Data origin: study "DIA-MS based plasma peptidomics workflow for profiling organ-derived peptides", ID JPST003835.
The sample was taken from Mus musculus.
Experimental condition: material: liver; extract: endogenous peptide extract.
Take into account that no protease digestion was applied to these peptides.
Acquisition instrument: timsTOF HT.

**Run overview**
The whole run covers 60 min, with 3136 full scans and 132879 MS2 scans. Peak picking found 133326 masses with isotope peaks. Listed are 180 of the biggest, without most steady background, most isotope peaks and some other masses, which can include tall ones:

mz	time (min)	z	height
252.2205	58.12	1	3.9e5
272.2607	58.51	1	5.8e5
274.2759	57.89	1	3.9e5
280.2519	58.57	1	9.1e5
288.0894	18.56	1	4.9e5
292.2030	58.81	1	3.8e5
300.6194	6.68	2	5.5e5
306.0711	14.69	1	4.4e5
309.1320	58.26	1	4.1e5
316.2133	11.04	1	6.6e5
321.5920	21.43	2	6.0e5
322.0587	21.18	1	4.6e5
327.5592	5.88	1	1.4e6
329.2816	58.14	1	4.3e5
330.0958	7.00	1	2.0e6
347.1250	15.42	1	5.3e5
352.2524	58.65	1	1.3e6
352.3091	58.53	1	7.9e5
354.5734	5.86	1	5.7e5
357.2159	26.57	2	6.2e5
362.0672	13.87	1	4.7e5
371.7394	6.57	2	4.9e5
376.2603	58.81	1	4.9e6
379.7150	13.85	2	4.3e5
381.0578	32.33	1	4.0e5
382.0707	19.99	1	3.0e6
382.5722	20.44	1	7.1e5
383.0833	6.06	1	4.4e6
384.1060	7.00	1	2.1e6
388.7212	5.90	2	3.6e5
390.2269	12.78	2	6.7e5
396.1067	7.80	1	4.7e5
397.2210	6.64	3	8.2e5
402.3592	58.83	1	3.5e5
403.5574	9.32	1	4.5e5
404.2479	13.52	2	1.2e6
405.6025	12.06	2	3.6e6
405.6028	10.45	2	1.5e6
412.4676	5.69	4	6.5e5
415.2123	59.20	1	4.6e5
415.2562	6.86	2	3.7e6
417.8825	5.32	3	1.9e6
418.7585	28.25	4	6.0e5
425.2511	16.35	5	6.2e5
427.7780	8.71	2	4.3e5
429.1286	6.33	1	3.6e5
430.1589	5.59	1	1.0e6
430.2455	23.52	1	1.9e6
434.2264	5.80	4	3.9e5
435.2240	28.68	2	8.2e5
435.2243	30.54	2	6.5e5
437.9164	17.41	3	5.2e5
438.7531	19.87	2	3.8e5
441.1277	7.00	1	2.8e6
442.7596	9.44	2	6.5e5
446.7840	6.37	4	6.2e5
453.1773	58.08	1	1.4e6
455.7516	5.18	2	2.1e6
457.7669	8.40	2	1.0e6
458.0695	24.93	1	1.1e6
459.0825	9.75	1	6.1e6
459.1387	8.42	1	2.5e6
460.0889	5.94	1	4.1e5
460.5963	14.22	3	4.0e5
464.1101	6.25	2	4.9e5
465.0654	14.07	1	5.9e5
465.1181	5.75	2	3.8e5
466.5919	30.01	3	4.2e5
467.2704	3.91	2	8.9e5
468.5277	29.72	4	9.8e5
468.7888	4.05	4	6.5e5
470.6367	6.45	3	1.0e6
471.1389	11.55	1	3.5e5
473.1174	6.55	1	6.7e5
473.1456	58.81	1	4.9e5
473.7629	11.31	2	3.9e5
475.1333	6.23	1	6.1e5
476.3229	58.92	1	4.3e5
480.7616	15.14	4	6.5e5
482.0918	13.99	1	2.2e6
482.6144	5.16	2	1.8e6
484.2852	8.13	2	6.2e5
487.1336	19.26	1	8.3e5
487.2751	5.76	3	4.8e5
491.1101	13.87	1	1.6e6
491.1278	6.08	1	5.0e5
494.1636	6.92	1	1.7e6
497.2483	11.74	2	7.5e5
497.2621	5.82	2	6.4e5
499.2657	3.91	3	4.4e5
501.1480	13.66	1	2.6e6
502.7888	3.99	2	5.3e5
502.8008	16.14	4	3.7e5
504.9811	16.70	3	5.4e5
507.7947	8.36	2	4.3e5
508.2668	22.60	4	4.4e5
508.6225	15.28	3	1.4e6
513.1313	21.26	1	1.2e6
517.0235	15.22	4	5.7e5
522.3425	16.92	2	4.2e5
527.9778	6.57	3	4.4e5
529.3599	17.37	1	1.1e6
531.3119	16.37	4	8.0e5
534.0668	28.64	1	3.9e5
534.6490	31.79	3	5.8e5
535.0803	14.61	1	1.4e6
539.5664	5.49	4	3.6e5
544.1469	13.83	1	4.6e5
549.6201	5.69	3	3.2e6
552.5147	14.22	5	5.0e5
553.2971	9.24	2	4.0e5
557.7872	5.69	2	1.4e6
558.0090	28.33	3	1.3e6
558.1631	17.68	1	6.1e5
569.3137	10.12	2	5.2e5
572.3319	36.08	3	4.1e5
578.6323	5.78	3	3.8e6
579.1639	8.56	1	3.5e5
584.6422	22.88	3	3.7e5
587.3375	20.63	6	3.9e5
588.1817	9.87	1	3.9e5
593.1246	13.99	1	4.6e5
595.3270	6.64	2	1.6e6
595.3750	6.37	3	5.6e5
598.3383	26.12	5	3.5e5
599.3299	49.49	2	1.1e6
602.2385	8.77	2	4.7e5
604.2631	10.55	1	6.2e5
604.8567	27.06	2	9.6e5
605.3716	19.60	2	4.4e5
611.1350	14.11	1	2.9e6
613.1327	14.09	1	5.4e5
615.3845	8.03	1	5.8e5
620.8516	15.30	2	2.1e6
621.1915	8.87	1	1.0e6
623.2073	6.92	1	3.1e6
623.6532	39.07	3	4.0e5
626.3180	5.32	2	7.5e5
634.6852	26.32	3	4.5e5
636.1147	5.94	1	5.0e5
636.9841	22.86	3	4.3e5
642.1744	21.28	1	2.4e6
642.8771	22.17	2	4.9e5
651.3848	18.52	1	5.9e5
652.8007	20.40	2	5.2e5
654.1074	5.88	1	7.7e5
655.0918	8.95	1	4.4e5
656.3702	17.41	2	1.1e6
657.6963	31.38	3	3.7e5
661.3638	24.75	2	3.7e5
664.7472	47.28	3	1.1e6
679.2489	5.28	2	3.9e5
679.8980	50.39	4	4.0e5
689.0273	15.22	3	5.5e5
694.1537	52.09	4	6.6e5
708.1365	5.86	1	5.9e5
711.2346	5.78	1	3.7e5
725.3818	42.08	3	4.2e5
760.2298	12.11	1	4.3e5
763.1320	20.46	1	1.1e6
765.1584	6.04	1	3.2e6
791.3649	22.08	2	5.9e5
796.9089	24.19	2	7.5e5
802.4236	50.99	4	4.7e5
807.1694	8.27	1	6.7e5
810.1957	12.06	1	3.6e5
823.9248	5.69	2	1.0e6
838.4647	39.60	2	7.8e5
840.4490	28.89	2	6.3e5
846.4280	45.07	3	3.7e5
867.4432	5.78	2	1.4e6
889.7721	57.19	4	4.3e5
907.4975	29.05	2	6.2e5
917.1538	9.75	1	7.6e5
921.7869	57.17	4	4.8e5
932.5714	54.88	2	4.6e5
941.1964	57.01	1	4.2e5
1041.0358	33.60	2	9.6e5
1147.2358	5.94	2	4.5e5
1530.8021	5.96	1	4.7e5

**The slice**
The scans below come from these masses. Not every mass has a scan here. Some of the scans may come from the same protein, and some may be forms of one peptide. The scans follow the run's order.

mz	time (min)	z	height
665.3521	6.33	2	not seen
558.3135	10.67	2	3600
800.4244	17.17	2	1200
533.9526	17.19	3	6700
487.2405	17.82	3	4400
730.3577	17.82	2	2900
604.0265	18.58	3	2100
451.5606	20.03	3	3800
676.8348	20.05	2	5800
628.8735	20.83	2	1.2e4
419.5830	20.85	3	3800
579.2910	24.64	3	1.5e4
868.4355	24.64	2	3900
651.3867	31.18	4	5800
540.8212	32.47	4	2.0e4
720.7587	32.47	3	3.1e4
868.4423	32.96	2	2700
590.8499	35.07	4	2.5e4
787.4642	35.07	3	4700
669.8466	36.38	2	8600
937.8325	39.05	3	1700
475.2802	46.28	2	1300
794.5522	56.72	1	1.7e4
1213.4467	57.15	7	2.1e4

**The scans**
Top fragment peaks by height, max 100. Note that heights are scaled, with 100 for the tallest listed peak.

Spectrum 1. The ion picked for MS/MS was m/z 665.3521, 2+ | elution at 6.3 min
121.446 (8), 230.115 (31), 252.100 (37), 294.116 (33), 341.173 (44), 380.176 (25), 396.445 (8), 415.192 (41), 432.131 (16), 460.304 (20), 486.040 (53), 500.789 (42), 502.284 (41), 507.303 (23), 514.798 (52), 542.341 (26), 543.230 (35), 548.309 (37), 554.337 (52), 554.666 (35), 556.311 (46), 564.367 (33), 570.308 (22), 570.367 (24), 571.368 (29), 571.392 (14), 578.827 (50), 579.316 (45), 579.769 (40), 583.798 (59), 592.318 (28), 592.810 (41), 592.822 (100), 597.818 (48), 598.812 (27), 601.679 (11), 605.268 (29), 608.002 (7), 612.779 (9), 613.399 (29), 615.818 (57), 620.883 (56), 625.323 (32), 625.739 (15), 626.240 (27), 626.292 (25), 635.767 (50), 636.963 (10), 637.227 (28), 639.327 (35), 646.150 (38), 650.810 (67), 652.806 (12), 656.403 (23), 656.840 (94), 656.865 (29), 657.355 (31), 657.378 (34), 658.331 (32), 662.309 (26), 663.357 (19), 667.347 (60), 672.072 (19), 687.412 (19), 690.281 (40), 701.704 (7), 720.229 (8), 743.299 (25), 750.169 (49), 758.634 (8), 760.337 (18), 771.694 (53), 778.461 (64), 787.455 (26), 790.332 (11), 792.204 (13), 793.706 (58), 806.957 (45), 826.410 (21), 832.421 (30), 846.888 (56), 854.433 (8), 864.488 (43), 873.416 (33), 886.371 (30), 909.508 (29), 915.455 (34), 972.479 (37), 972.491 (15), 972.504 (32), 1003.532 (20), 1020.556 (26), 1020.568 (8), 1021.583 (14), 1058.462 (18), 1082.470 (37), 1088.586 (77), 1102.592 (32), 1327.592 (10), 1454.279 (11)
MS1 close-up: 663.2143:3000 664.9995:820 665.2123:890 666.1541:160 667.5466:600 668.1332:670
Peak labels: 760.337 -> y6; 873.416 -> y7; 972.491 -> y8; 230.115 -> b2; 570.367 -> b5; 778.461 -> b7; 1020.556 -> b9; 592.318 -> b10(2+); 743.299 -> y6-NH3; 1003.532 -> b9-NH3; 583.798 -> b10-NH3(2+); 656.840 -> p-NH3(2+)
Leading candidate: TQKVIAHNQYQ
Estimated confidence: 75%
Competing matches: anything else (confidence 25%)
From: 5-formyltetrahydrofolate cyclo-ligase (Mthfs, Q9D110), if the peptide is right

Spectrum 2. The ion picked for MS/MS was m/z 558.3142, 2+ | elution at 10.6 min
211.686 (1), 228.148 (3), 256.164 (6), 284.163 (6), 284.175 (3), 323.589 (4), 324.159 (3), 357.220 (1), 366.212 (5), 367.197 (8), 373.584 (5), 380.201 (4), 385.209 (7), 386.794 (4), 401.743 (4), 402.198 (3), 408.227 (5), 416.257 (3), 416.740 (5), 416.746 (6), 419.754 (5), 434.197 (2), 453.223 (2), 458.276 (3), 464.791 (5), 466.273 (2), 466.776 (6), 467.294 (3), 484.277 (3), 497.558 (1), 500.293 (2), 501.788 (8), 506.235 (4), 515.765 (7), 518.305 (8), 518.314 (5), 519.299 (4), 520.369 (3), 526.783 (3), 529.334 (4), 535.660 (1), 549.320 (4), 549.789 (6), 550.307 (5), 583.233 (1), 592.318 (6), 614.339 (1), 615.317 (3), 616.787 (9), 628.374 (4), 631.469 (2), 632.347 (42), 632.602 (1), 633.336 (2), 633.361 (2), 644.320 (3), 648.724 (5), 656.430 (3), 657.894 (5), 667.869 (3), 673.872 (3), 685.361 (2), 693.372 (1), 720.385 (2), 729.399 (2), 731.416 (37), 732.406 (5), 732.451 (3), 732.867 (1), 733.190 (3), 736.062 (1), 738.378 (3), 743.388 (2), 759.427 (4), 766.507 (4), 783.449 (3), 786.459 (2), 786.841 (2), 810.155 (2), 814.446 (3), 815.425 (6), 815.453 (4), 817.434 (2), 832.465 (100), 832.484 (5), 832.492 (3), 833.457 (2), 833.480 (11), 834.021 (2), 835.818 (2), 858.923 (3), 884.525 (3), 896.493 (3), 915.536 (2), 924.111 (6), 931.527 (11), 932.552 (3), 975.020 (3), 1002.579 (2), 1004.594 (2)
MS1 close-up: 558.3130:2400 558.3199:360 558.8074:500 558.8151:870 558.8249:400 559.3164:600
Peak labels: 518.305 -> y5; 632.347 -> y6; 731.416 -> y7; 366.212 -> y7(2+); 832.465 -> y8; 416.740 -> y8(2+); 931.527 -> y9; 466.273 -> y9(2+); 1002.579 -> y10; 501.788 -> y10(2+); 284.163 -> b3; 385.209 -> b4; 484.277 -> b5; 685.361 -> b7; 500.293 -> y5-H2O; 614.339 -> y6-H2O; 615.317 -> y6-NH3; 814.446 -> y8-H2O; 815.425 -> y8-NH3; 408.227 -> y8-NH3(2+); 367.197 -> b4-H2O; 738.378 -> b8-H2O; 256.164 -> a3; 549.789 -> p-NH3(2+); 402.198 -> internal TVNS
Leading candidate: (ac)-AAVTVNSAKRG
Estimated confidence: 99%
Competing matches: n/a
From: 5-formyltetrahydrofolate cyclo-ligase (Mthfs, Q9D110)

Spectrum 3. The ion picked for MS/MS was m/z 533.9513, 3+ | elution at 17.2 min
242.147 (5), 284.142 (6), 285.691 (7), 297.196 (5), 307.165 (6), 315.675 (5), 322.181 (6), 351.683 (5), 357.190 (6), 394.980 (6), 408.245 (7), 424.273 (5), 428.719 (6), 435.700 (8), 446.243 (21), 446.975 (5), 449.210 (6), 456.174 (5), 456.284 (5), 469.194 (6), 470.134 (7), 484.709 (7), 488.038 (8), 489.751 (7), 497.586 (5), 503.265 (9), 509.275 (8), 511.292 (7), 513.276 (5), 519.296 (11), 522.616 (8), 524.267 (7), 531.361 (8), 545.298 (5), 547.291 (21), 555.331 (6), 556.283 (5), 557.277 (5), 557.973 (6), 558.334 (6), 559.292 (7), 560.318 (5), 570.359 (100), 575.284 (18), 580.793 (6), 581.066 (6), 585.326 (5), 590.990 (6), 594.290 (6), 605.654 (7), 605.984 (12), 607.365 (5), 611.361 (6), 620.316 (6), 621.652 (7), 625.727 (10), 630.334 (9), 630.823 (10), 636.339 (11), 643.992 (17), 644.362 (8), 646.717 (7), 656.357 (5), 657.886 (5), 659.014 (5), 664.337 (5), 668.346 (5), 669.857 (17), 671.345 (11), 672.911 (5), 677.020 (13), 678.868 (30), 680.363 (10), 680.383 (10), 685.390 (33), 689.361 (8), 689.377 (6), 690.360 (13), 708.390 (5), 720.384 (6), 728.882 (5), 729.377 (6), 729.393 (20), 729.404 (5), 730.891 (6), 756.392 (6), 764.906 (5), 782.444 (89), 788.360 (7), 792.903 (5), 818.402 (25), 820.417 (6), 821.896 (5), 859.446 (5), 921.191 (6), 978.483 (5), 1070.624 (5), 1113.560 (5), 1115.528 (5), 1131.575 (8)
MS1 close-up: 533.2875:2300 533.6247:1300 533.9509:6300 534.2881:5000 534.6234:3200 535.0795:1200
Peak labels: 570.359 -> y5; 685.390 -> y6; 782.444 -> y7; 1131.575 -> y10; 630.334 -> y11(2+); 678.868 -> y12(2+); 729.393 -> y13(2+); 764.906 -> y14(2+); 689.361 -> b7; 818.402 -> b8; 456.284 -> y4-NH3; 1113.560 -> y10-H2O; 557.277 -> y10-H2O(2+); 669.857 -> y12-H2O(2+); 720.384 -> y13-H2O(2+); 756.392 -> y14-NH3(2+); 509.275 -> b6-NH3; 671.345 -> b7-H2O; 446.243 -> internal PKGY; 575.284 -> internal PKGYE; 636.339 -> internal PDPNIV
Leading candidate: AATPKGYEPDPNIVK
Estimated confidence: 99%
Competing matches: n/a
From: Ornithine transcarbamylase, mitochondrial (Otc, P11725)

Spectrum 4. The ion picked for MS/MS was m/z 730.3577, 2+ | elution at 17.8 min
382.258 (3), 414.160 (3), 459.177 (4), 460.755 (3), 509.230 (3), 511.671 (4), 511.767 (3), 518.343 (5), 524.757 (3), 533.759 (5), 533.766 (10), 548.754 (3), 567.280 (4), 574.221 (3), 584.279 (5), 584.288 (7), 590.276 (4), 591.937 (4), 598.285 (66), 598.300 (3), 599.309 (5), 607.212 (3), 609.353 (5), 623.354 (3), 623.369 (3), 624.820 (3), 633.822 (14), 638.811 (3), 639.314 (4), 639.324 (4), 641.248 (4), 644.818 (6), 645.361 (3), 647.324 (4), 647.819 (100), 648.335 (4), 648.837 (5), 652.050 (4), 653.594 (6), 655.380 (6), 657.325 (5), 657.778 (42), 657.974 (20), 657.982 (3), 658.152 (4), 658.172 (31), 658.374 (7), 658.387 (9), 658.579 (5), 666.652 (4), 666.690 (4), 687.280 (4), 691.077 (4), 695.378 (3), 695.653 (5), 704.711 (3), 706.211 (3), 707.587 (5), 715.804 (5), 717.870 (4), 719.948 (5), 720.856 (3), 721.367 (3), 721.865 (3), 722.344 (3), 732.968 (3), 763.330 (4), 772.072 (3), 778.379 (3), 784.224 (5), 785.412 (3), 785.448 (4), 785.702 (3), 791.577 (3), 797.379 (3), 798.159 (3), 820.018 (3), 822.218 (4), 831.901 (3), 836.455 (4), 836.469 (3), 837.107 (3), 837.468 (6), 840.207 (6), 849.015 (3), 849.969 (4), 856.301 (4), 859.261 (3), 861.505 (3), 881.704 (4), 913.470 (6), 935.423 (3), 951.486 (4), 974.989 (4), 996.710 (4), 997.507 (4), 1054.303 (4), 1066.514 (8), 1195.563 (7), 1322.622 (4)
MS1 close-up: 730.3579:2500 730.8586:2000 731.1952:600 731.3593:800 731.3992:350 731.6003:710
Peak labels: 509.230 -> y4; 382.258 -> b3; 836.469 -> b7; 951.486 -> b8; 1066.514 -> b9; 533.759 -> b9(2+); 1195.563 -> b10; 598.285 -> b10(2+); 647.819 -> b11(2+); 524.757 -> b9-H2O(2+); 638.811 -> b11-H2O(2+); 639.314 -> b11-NH3(2+); 459.177 -> internal EVDD
Leading candidate: PRKPEEVDDEVF
Estimated confidence: 99%
Competing matches: n/a
From: Ornithine transcarbamylase, mitochondrial (Otc, P11725)

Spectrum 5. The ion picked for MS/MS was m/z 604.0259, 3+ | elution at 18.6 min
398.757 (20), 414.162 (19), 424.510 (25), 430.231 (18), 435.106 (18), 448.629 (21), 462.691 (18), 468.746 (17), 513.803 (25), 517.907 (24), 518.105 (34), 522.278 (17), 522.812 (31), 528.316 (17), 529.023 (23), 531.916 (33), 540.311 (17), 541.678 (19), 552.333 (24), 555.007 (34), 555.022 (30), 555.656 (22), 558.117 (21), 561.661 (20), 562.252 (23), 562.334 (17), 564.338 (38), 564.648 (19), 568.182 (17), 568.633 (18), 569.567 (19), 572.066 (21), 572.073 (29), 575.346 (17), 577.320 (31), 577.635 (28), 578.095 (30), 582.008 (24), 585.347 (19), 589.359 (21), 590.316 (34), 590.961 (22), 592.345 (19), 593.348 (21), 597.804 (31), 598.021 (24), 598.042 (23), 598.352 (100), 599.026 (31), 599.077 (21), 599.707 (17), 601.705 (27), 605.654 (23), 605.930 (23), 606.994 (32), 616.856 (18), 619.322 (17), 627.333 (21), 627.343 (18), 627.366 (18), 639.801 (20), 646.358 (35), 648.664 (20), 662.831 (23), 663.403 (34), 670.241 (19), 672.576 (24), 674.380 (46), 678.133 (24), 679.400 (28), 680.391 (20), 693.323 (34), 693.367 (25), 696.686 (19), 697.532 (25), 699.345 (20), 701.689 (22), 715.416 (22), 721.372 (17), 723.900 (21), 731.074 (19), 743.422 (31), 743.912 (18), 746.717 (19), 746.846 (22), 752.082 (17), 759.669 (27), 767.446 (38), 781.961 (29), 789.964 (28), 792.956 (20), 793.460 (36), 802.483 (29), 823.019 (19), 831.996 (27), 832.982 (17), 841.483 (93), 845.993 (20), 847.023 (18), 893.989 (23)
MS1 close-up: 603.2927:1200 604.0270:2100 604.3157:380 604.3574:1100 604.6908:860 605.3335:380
Peak labels: 674.380 -> y6; 802.483 -> y7; 679.400 -> y12(2+); 743.422 -> y13(2+); 792.956 -> y14(2+); 841.483 -> y15(2+); 540.311 -> b5; 767.446 -> b7; 845.993 -> b15(2+); 513.803 -> y9-NH3(2+); 627.366 -> y11-NH3(2+); 832.982 -> y15-NH3(2+); 723.900 -> b13-H2O(2+); 598.021 -> p-H2O(3+); 598.352 -> p-NH3(3+); 793.460 -> y14(2+) iso1
Leading candidate: KPVQSQVQLKGRDLLT
Estimated confidence: 99%
Competing matches: n/a
From: Ornithine transcarbamylase, mitochondrial (Otc, P11725)

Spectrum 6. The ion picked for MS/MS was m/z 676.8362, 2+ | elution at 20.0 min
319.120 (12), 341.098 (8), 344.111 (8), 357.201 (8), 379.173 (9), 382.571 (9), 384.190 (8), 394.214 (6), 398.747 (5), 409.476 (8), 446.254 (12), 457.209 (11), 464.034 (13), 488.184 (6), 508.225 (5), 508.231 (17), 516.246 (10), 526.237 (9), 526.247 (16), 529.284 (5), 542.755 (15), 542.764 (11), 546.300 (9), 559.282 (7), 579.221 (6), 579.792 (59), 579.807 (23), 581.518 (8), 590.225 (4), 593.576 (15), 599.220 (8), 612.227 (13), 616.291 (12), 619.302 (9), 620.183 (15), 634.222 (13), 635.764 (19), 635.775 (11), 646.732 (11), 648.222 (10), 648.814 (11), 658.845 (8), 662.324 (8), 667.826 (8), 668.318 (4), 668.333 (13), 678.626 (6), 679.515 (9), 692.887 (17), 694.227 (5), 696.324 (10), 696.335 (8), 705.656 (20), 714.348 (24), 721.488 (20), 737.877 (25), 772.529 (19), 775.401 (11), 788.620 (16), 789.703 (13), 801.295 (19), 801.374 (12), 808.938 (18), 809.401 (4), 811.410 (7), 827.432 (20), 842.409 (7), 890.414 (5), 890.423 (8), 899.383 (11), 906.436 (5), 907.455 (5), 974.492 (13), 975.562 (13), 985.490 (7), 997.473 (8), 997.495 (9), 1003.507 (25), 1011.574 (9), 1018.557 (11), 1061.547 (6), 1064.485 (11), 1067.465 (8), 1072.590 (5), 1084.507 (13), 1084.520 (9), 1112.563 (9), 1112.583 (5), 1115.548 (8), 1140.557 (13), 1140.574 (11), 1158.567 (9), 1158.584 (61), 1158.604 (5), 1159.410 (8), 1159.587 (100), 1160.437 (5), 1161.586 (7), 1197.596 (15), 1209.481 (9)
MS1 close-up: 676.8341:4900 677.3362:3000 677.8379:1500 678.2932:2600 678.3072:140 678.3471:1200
Peak labels: 384.190 -> y3; 714.348 -> y6; 827.432 -> y7; 974.492 -> y8; 1061.547 -> y9; 1158.584 -> y10; 579.792 -> y10(2+); 379.173 -> b4; 526.237 -> b5; 1084.507 -> b10; 542.755 -> b10(2+); 1197.596 -> b11; 696.335 -> y6-H2O; 809.401 -> y7-H2O; 1140.574 -> y10-H2O; 508.231 -> b5-H2O; 1067.465 -> b10-NH3; 667.826 -> p-H2O(2+); 668.318 -> p-NH3(2+); 668.333 -> p-H2O(2+) iso1
Leading candidate: GHPSFLTTQDIH
Estimated confidence: 99%
Competing matches: n/a
From: Ornithine transcarbamylase, mitochondrial (Otc, P11725)

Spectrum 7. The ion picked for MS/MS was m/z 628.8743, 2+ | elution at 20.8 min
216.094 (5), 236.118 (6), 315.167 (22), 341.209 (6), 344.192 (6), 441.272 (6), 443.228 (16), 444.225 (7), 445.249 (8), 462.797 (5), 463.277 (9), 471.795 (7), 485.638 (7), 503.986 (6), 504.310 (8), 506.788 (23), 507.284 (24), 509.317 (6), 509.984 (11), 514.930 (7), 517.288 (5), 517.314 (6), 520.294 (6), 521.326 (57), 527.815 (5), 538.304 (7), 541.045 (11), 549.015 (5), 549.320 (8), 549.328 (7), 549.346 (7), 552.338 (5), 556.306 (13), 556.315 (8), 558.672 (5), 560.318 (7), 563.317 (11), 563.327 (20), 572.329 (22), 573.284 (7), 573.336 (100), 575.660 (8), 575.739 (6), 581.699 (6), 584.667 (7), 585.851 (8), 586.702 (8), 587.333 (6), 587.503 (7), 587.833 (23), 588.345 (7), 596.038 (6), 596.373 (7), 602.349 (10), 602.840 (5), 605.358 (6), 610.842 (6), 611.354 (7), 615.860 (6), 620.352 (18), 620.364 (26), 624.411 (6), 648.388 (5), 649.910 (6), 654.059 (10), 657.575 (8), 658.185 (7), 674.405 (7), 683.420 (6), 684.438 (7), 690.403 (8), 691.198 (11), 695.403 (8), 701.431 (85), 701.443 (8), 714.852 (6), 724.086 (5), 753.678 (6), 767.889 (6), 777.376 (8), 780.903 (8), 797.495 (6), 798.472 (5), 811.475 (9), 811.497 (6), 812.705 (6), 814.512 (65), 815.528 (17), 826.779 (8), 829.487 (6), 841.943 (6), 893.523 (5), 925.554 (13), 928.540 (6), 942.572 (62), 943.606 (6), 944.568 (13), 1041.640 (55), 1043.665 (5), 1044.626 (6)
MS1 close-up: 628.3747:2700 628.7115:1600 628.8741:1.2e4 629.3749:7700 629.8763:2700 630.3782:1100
Peak labels: 573.336 -> y5; 701.431 -> y6; 814.512 -> y7; 942.572 -> y8; 471.795 -> y8(2+); 1041.640 -> y9; 521.326 -> y9(2+); 216.094 -> b2; 315.167 -> b3; 443.228 -> b4; 556.306 -> b5; 506.788 -> b9(2+); 563.327 -> b10(2+); 683.420 -> y6-H2O; 797.495 -> y7-NH3; 925.554 -> y8-NH3; 463.277 -> y8-NH3(2+); 538.304 -> b5-H2O; 620.352 -> p-NH3(2+); 507.284 -> b9(2+) iso1
Leading candidate: SQVQLKGRDLL
Estimated confidence: 99%
Competing matches: n/a
From: Ornithine transcarbamylase, mitochondrial (Otc, P11725)

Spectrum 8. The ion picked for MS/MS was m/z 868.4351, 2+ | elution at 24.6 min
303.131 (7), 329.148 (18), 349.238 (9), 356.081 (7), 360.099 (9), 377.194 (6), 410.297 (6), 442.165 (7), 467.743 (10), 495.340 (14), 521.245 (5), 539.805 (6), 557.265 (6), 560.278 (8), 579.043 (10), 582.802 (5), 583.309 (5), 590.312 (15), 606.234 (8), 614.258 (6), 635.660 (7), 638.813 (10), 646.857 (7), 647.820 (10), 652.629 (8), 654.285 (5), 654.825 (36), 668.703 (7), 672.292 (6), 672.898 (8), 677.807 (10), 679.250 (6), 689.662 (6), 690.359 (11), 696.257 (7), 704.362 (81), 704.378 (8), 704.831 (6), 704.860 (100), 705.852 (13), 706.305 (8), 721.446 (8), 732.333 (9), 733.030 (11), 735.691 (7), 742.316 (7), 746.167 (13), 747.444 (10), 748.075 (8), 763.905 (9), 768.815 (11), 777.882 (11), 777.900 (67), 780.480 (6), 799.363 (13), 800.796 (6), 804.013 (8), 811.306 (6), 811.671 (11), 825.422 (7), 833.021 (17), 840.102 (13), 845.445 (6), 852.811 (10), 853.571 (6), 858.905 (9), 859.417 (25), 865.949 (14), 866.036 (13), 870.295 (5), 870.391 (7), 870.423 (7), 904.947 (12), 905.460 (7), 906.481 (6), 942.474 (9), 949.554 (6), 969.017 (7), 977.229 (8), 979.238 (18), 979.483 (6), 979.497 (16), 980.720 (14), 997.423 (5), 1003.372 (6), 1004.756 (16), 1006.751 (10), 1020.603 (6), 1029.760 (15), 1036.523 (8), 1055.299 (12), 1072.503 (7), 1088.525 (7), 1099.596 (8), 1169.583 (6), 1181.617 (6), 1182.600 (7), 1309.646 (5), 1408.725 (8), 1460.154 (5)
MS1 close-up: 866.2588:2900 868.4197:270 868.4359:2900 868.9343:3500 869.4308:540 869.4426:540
Peak labels: 329.148 -> y2; 557.265 -> y4; 672.292 -> y5; 495.340 -> b4; 721.446 -> b6; 949.554 -> b8; 590.312 -> b10(2+); 654.825 -> b11(2+); 704.362 -> b12(2+); 777.900 -> b13(2+); 654.285 -> y5-H2O; 997.423 -> y8-H2O; 349.238 -> b3-H2O; 859.417 -> p-H2O(2+); 704.860 -> b12(2+) iso1
Leading candidate: LPRKPEEVDDEVFY
Estimated confidence: 99%
Competing matches: n/a
From: Ornithine transcarbamylase, mitochondrial (Otc, P11725)

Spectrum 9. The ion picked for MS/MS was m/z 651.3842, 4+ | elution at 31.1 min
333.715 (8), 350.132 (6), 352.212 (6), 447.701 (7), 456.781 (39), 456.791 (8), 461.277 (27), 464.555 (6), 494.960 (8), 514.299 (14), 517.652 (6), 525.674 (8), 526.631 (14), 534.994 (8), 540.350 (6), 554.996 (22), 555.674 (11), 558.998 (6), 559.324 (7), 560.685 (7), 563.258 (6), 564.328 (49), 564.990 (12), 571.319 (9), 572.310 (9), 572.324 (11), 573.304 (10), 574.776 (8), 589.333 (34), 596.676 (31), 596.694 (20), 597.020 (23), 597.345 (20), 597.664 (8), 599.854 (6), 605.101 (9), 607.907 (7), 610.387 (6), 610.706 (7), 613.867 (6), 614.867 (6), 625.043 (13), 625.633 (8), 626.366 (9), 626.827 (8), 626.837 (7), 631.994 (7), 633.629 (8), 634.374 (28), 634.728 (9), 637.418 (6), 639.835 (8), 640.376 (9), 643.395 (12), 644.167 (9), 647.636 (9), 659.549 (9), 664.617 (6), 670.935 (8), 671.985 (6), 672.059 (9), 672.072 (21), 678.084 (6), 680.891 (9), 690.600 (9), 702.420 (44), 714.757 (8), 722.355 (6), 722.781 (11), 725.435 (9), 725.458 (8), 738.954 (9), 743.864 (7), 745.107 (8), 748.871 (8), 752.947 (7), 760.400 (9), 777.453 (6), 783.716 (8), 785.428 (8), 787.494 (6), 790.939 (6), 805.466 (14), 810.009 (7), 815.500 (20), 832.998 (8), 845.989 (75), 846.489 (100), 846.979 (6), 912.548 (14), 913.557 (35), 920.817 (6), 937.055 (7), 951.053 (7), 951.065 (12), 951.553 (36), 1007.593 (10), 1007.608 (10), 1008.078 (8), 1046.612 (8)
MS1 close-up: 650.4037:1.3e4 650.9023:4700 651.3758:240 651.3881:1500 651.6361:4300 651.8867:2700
Peak labels: 461.277 -> y5; 589.333 -> y6; 702.420 -> y7; 815.500 -> y8; 912.548 -> y9; 456.781 -> y9(2+); 633.629 -> y22(4+); 643.395 -> b11(2+); 526.631 -> b13(3+); 845.989 -> b14(2+); 564.328 -> b14(3+); 596.676 -> b15(3+); 951.053 -> b16(2+); 634.374 -> b16(3+); 1007.593 -> b17(2+); 672.072 -> b17(3+); 714.757 -> b18(3+); 805.466 -> b21(3+); 571.319 -> y6-H2O; 572.310 -> y6-NH3; 1007.608 -> y10-H2O; 846.489 -> b14(2+) iso1
Leading candidate: ADLKFRIKQKGEYLPLLQGKSLG
Estimated confidence: 90%
Competing matches: n/a
From: Ornithine transcarbamylase, mitochondrial (Otc, P11725)

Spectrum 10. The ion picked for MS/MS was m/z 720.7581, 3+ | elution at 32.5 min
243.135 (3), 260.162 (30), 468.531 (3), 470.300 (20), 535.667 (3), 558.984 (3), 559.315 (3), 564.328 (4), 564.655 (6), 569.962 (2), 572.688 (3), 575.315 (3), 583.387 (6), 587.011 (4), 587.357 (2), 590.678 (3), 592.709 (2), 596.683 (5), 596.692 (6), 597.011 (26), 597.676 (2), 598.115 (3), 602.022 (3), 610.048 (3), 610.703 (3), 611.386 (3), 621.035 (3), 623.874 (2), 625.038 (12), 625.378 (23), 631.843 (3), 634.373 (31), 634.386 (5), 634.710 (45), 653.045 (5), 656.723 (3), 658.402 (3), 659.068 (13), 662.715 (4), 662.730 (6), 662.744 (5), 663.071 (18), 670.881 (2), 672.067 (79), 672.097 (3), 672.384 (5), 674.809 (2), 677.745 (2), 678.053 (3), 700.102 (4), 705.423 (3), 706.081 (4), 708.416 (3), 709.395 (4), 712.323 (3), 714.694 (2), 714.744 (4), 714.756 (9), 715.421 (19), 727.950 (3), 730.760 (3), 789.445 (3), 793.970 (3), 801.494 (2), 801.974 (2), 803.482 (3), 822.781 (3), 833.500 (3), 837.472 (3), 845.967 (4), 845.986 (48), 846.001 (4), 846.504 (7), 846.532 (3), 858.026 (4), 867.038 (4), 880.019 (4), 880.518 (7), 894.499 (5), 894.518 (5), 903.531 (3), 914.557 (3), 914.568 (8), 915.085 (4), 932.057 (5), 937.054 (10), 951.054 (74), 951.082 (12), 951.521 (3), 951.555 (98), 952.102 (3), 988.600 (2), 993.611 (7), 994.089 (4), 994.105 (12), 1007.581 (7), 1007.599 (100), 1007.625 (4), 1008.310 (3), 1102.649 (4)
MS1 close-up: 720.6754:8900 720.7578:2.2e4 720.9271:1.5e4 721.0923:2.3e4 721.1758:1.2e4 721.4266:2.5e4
Relative to scan 9, the neutral mass is about 442.26 Da lighter. Recurring here: that scan's b14(2+), b16(2+) and b17(2+). Shifted by that mass: that scan's y7 to 260.162 (y2 here), y9 to 470.300 (y4 here).
Peak labels: 260.162 -> y2; 470.300 -> y4; 583.387 -> y5; 715.421 -> y12(2+); 575.315 -> b5; 789.445 -> b13(2+); 845.986 -> b14(2+); 894.518 -> b15(2+); 951.054 -> b16(2+); 1007.599 -> b17(2+); 243.135 -> y2-NH3; 634.386 -> b11-H2O(2+); 837.472 -> b14-NH3(2+); 714.756 -> p-H2O(3+); 951.555 -> b16(2+) iso1
Leading candidate: ADLKFRIKQKGEYLPLLQ
Estimated confidence: 90%
Competing matches: n/a
From: Ornithine transcarbamylase, mitochondrial (Otc, P11725)

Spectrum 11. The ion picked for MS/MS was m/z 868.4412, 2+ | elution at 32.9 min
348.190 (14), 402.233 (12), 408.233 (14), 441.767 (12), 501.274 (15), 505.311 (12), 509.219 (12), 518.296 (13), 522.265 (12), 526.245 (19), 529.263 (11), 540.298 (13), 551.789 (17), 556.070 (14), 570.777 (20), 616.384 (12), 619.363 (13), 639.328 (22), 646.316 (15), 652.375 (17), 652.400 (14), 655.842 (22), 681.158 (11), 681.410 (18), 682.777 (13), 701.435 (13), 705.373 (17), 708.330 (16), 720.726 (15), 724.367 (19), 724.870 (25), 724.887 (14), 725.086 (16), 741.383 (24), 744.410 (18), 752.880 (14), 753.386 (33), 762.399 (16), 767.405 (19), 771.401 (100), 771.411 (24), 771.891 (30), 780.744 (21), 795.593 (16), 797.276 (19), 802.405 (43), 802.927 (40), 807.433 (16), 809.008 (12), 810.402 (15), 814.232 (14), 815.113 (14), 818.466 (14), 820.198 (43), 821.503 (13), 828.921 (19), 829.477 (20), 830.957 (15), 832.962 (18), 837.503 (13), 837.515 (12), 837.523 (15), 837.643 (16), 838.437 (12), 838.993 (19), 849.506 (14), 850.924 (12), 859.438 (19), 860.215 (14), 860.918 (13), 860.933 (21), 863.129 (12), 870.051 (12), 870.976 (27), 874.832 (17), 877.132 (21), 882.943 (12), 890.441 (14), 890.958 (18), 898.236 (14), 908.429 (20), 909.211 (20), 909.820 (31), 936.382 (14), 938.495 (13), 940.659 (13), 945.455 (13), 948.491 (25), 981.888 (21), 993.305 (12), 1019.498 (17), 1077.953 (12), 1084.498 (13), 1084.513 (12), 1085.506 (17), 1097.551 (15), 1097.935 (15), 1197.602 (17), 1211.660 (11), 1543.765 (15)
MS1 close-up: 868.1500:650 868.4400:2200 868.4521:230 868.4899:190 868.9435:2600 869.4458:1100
Relative to scan 6, this peptide measures about 383.21 Da heavier. The peaks in common include scan 6's b5, b10 and b11. Shifted by that mass, divided by the ion's charge: that scan's y3 to 767.405 (y7 here), y6 to 1097.551 (y10 here), y10(2+) to 771.401 (y14(2+) here).
Peak labels: 402.233 -> y4; 652.375 -> y6; 767.405 -> y7; 1097.551 -> y10; 771.401 -> y14(2+); 526.245 -> b5; 639.328 -> b6; 1084.513 -> b10; 1197.602 -> b11; 724.367 -> b13(2+); 752.880 -> b14(2+); 802.405 -> b15(2+); 522.265 -> y5-NH3; 762.399 -> y14-H2O(2+); 859.438 -> p-H2O(2+); 724.870 -> b13(2+) iso1
Leading candidate: GHPSFLTTQDIHLGVN
Estimated confidence: 99%
Competing matches: n/a
From: Ornithine transcarbamylase, mitochondrial (Otc, P11725)

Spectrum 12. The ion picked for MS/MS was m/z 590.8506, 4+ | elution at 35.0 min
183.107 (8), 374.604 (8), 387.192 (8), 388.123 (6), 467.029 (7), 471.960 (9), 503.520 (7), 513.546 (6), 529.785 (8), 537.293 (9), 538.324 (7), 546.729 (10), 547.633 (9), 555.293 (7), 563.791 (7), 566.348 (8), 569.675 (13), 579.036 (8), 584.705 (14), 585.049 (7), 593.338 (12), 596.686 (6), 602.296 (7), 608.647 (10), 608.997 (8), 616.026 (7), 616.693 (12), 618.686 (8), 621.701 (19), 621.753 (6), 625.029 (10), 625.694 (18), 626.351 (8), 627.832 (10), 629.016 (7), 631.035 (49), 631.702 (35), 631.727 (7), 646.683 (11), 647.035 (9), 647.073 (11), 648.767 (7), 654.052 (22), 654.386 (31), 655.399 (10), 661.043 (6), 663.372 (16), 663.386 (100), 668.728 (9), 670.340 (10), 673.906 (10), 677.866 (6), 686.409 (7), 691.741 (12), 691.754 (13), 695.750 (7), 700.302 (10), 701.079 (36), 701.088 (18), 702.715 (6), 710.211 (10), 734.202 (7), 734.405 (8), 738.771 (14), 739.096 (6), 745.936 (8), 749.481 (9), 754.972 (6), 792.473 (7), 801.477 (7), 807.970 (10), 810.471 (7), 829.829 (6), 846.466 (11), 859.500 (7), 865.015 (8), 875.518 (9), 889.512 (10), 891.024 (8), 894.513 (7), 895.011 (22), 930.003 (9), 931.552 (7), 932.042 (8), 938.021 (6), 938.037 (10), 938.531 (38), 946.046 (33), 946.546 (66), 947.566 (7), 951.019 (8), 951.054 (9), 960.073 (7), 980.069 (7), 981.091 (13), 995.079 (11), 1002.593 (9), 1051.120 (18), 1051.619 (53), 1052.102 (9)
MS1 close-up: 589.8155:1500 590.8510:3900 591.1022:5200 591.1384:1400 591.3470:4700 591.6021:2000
Relative to scan 10, the neutral mass is about 200.12 Da heavier. Shifted by that mass, divided by the ion's charge: that scan's b13(2+) to 889.512 (b15(2+) here), b14(2+) to 946.046 (b16(2+) here), b16(2+) to 1051.120 (b18(2+) here).
Peak labels: 387.192 -> b4; 931.552 -> b8; 807.970 -> b14(2+); 889.512 -> b15(2+); 593.338 -> b15(3+); 946.046 -> b16(2+); 631.035 -> b16(3+); 663.386 -> b17(3+); 1051.120 -> b18(2+); 701.079 -> b18(3+); 738.771 -> b19(3+); 566.348 -> y5-NH3; 946.546 -> b16(2+) iso1
Leading candidate: LSADLKFRIKQKGEYLPLLQ
Estimated confidence: 90%
Competing matches: n/a
From: Ornithine transcarbamylase, mitochondrial (Otc, P11725)

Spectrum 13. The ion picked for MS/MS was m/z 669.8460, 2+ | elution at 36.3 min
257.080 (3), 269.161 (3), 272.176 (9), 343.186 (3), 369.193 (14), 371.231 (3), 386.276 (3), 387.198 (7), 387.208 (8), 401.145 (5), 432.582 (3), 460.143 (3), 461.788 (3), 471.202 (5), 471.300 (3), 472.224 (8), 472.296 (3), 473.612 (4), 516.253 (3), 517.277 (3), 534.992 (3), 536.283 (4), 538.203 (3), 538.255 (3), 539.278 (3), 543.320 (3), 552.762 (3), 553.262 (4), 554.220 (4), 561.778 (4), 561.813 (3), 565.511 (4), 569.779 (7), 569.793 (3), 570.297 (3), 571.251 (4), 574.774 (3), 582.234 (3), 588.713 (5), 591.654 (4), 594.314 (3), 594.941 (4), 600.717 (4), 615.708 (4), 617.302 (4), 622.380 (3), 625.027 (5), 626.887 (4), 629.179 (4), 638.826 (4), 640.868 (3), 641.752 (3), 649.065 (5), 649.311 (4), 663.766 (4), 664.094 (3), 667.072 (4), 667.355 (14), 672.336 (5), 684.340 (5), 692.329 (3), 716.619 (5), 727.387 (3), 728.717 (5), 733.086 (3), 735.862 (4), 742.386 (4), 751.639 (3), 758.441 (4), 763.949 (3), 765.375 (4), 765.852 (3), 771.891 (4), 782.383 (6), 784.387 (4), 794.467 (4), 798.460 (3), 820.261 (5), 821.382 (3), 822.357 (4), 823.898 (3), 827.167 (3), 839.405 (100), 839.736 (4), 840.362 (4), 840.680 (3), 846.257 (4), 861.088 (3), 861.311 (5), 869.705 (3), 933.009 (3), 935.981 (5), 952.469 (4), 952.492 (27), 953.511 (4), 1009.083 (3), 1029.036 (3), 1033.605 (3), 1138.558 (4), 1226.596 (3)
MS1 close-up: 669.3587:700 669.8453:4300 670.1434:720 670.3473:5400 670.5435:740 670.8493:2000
Peak labels: 269.161 -> y2; 667.355 -> y6; 782.383 -> y7; 839.405 -> y8; 952.492 -> y9; 1138.558 -> y10; 569.779 -> y10(2+); 387.198 -> b3; 672.336 -> b6; 821.382 -> y8-H2O; 369.193 -> b3-H2O; 401.145 -> internal DGNN
Leading candidate: LSWIGDGNNILH
Estimated confidence: 99%
Competing matches: n/a
From: Ornithine transcarbamylase, mitochondrial (Otc, P11725)

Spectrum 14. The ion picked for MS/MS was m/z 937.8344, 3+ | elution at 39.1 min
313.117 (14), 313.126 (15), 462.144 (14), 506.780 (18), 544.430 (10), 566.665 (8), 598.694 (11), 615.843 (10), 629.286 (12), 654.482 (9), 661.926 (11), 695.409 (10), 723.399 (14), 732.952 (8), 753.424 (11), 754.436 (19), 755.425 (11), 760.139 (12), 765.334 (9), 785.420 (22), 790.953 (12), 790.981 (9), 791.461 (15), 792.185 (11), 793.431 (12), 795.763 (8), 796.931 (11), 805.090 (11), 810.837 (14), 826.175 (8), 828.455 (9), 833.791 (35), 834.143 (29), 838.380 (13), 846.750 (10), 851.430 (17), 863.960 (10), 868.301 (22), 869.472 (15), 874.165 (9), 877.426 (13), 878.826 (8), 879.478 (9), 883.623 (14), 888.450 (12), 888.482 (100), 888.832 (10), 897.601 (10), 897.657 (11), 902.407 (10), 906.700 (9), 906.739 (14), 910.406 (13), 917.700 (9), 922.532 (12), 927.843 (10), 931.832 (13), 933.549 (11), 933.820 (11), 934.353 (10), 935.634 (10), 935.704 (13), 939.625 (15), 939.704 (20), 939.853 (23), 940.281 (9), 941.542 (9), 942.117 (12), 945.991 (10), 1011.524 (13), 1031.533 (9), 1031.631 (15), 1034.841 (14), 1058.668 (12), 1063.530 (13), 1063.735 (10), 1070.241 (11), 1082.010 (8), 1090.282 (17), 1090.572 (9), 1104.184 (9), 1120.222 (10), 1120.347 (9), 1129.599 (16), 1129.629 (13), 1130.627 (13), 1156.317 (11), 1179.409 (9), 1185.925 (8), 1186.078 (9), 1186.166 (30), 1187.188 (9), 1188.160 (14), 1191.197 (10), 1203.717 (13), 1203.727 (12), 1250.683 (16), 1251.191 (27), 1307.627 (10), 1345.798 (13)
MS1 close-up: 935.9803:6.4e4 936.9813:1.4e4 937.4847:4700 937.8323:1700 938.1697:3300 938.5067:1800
Peak labels: 313.126 -> y2; 506.780 -> b9(2+); 790.981 -> b14(2+); 1129.599 -> b20(2+); 1186.166 -> b21(2+); 931.832 -> p-H2O(3+)
Leading candidate: SQVQLKGRDLLTLKNFTGEEIQYM
Estimated confidence: 60%
Competing matches: anything else (confidence 40%)
From: Ornithine transcarbamylase, mitochondrial (Otc, P11725), if the peptide is right

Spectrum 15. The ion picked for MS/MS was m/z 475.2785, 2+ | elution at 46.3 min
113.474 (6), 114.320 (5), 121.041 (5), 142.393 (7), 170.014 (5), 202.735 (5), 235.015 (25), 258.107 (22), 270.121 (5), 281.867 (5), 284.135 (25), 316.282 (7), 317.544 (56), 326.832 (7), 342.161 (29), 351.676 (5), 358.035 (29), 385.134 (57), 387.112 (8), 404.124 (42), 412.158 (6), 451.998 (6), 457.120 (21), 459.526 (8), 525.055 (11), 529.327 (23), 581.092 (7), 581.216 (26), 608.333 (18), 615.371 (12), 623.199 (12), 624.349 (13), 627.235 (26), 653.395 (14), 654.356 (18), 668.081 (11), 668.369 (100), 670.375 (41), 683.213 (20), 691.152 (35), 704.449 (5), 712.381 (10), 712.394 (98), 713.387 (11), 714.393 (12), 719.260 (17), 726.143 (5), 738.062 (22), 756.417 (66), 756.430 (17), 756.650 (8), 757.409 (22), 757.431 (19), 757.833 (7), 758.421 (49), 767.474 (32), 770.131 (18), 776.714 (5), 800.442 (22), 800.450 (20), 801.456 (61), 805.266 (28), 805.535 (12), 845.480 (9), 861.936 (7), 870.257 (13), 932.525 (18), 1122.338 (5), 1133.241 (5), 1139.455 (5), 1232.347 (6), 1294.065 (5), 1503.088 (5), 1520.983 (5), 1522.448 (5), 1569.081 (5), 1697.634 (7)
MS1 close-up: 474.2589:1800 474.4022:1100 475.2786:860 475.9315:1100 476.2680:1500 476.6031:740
Peak labels: none made
Leading candidate: not identified

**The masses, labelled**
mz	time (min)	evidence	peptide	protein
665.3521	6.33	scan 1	TQKVIAHNQYQ (uncertain)	Mthfs, if the peptide is right
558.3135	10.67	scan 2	(ac)-AAVTVNSAKRG	Mthfs
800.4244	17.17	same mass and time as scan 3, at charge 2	AATPKGYEPDPNIVK	Otc
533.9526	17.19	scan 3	AATPKGYEPDPNIVK	Otc
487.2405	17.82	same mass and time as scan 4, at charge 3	PRKPEEVDDEVF	Otc
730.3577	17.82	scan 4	PRKPEEVDDEVF	Otc
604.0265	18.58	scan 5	KPVQSQVQLKGRDLLT	Otc
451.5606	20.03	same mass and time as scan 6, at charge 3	GHPSFLTTQDIH	Otc
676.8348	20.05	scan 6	GHPSFLTTQDIH	Otc
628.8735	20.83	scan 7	SQVQLKGRDLL	Otc
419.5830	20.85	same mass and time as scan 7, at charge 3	SQVQLKGRDLL	Otc
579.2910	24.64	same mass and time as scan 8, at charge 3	LPRKPEEVDDEVFY	Otc
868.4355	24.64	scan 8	LPRKPEEVDDEVFY	Otc
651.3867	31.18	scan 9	ADLKFRIKQKGEYLPLLQGKSLG	Otc
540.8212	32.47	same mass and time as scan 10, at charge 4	ADLKFRIKQKGEYLPLLQ	Otc
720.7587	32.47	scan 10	ADLKFRIKQKGEYLPLLQ	Otc
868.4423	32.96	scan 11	GHPSFLTTQDIHLGVN	Otc
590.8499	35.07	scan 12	LSADLKFRIKQKGEYLPLLQ	Otc
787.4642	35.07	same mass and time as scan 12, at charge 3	LSADLKFRIKQKGEYLPLLQ	Otc
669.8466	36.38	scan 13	LSWIGDGNNILH	Otc
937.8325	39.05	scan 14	SQVQLKGRDLLTLKNFTGEEIQYM (uncertain)	Otc, if the peptide is right
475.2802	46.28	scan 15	no label	-
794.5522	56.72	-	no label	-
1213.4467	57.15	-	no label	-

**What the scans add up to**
- Scans 3, 4, 5, 6, 7, 8, 9, 10, 11, 12 and 13: 11 peptides of Ornithine transcarbamylase, mitochondrial (Otc, P11725). These scans cover residues 29-44, 59-83, 106-121, 191-202, 217-231 and 304-317 of its 354 residues. Scan 14 may belong here too.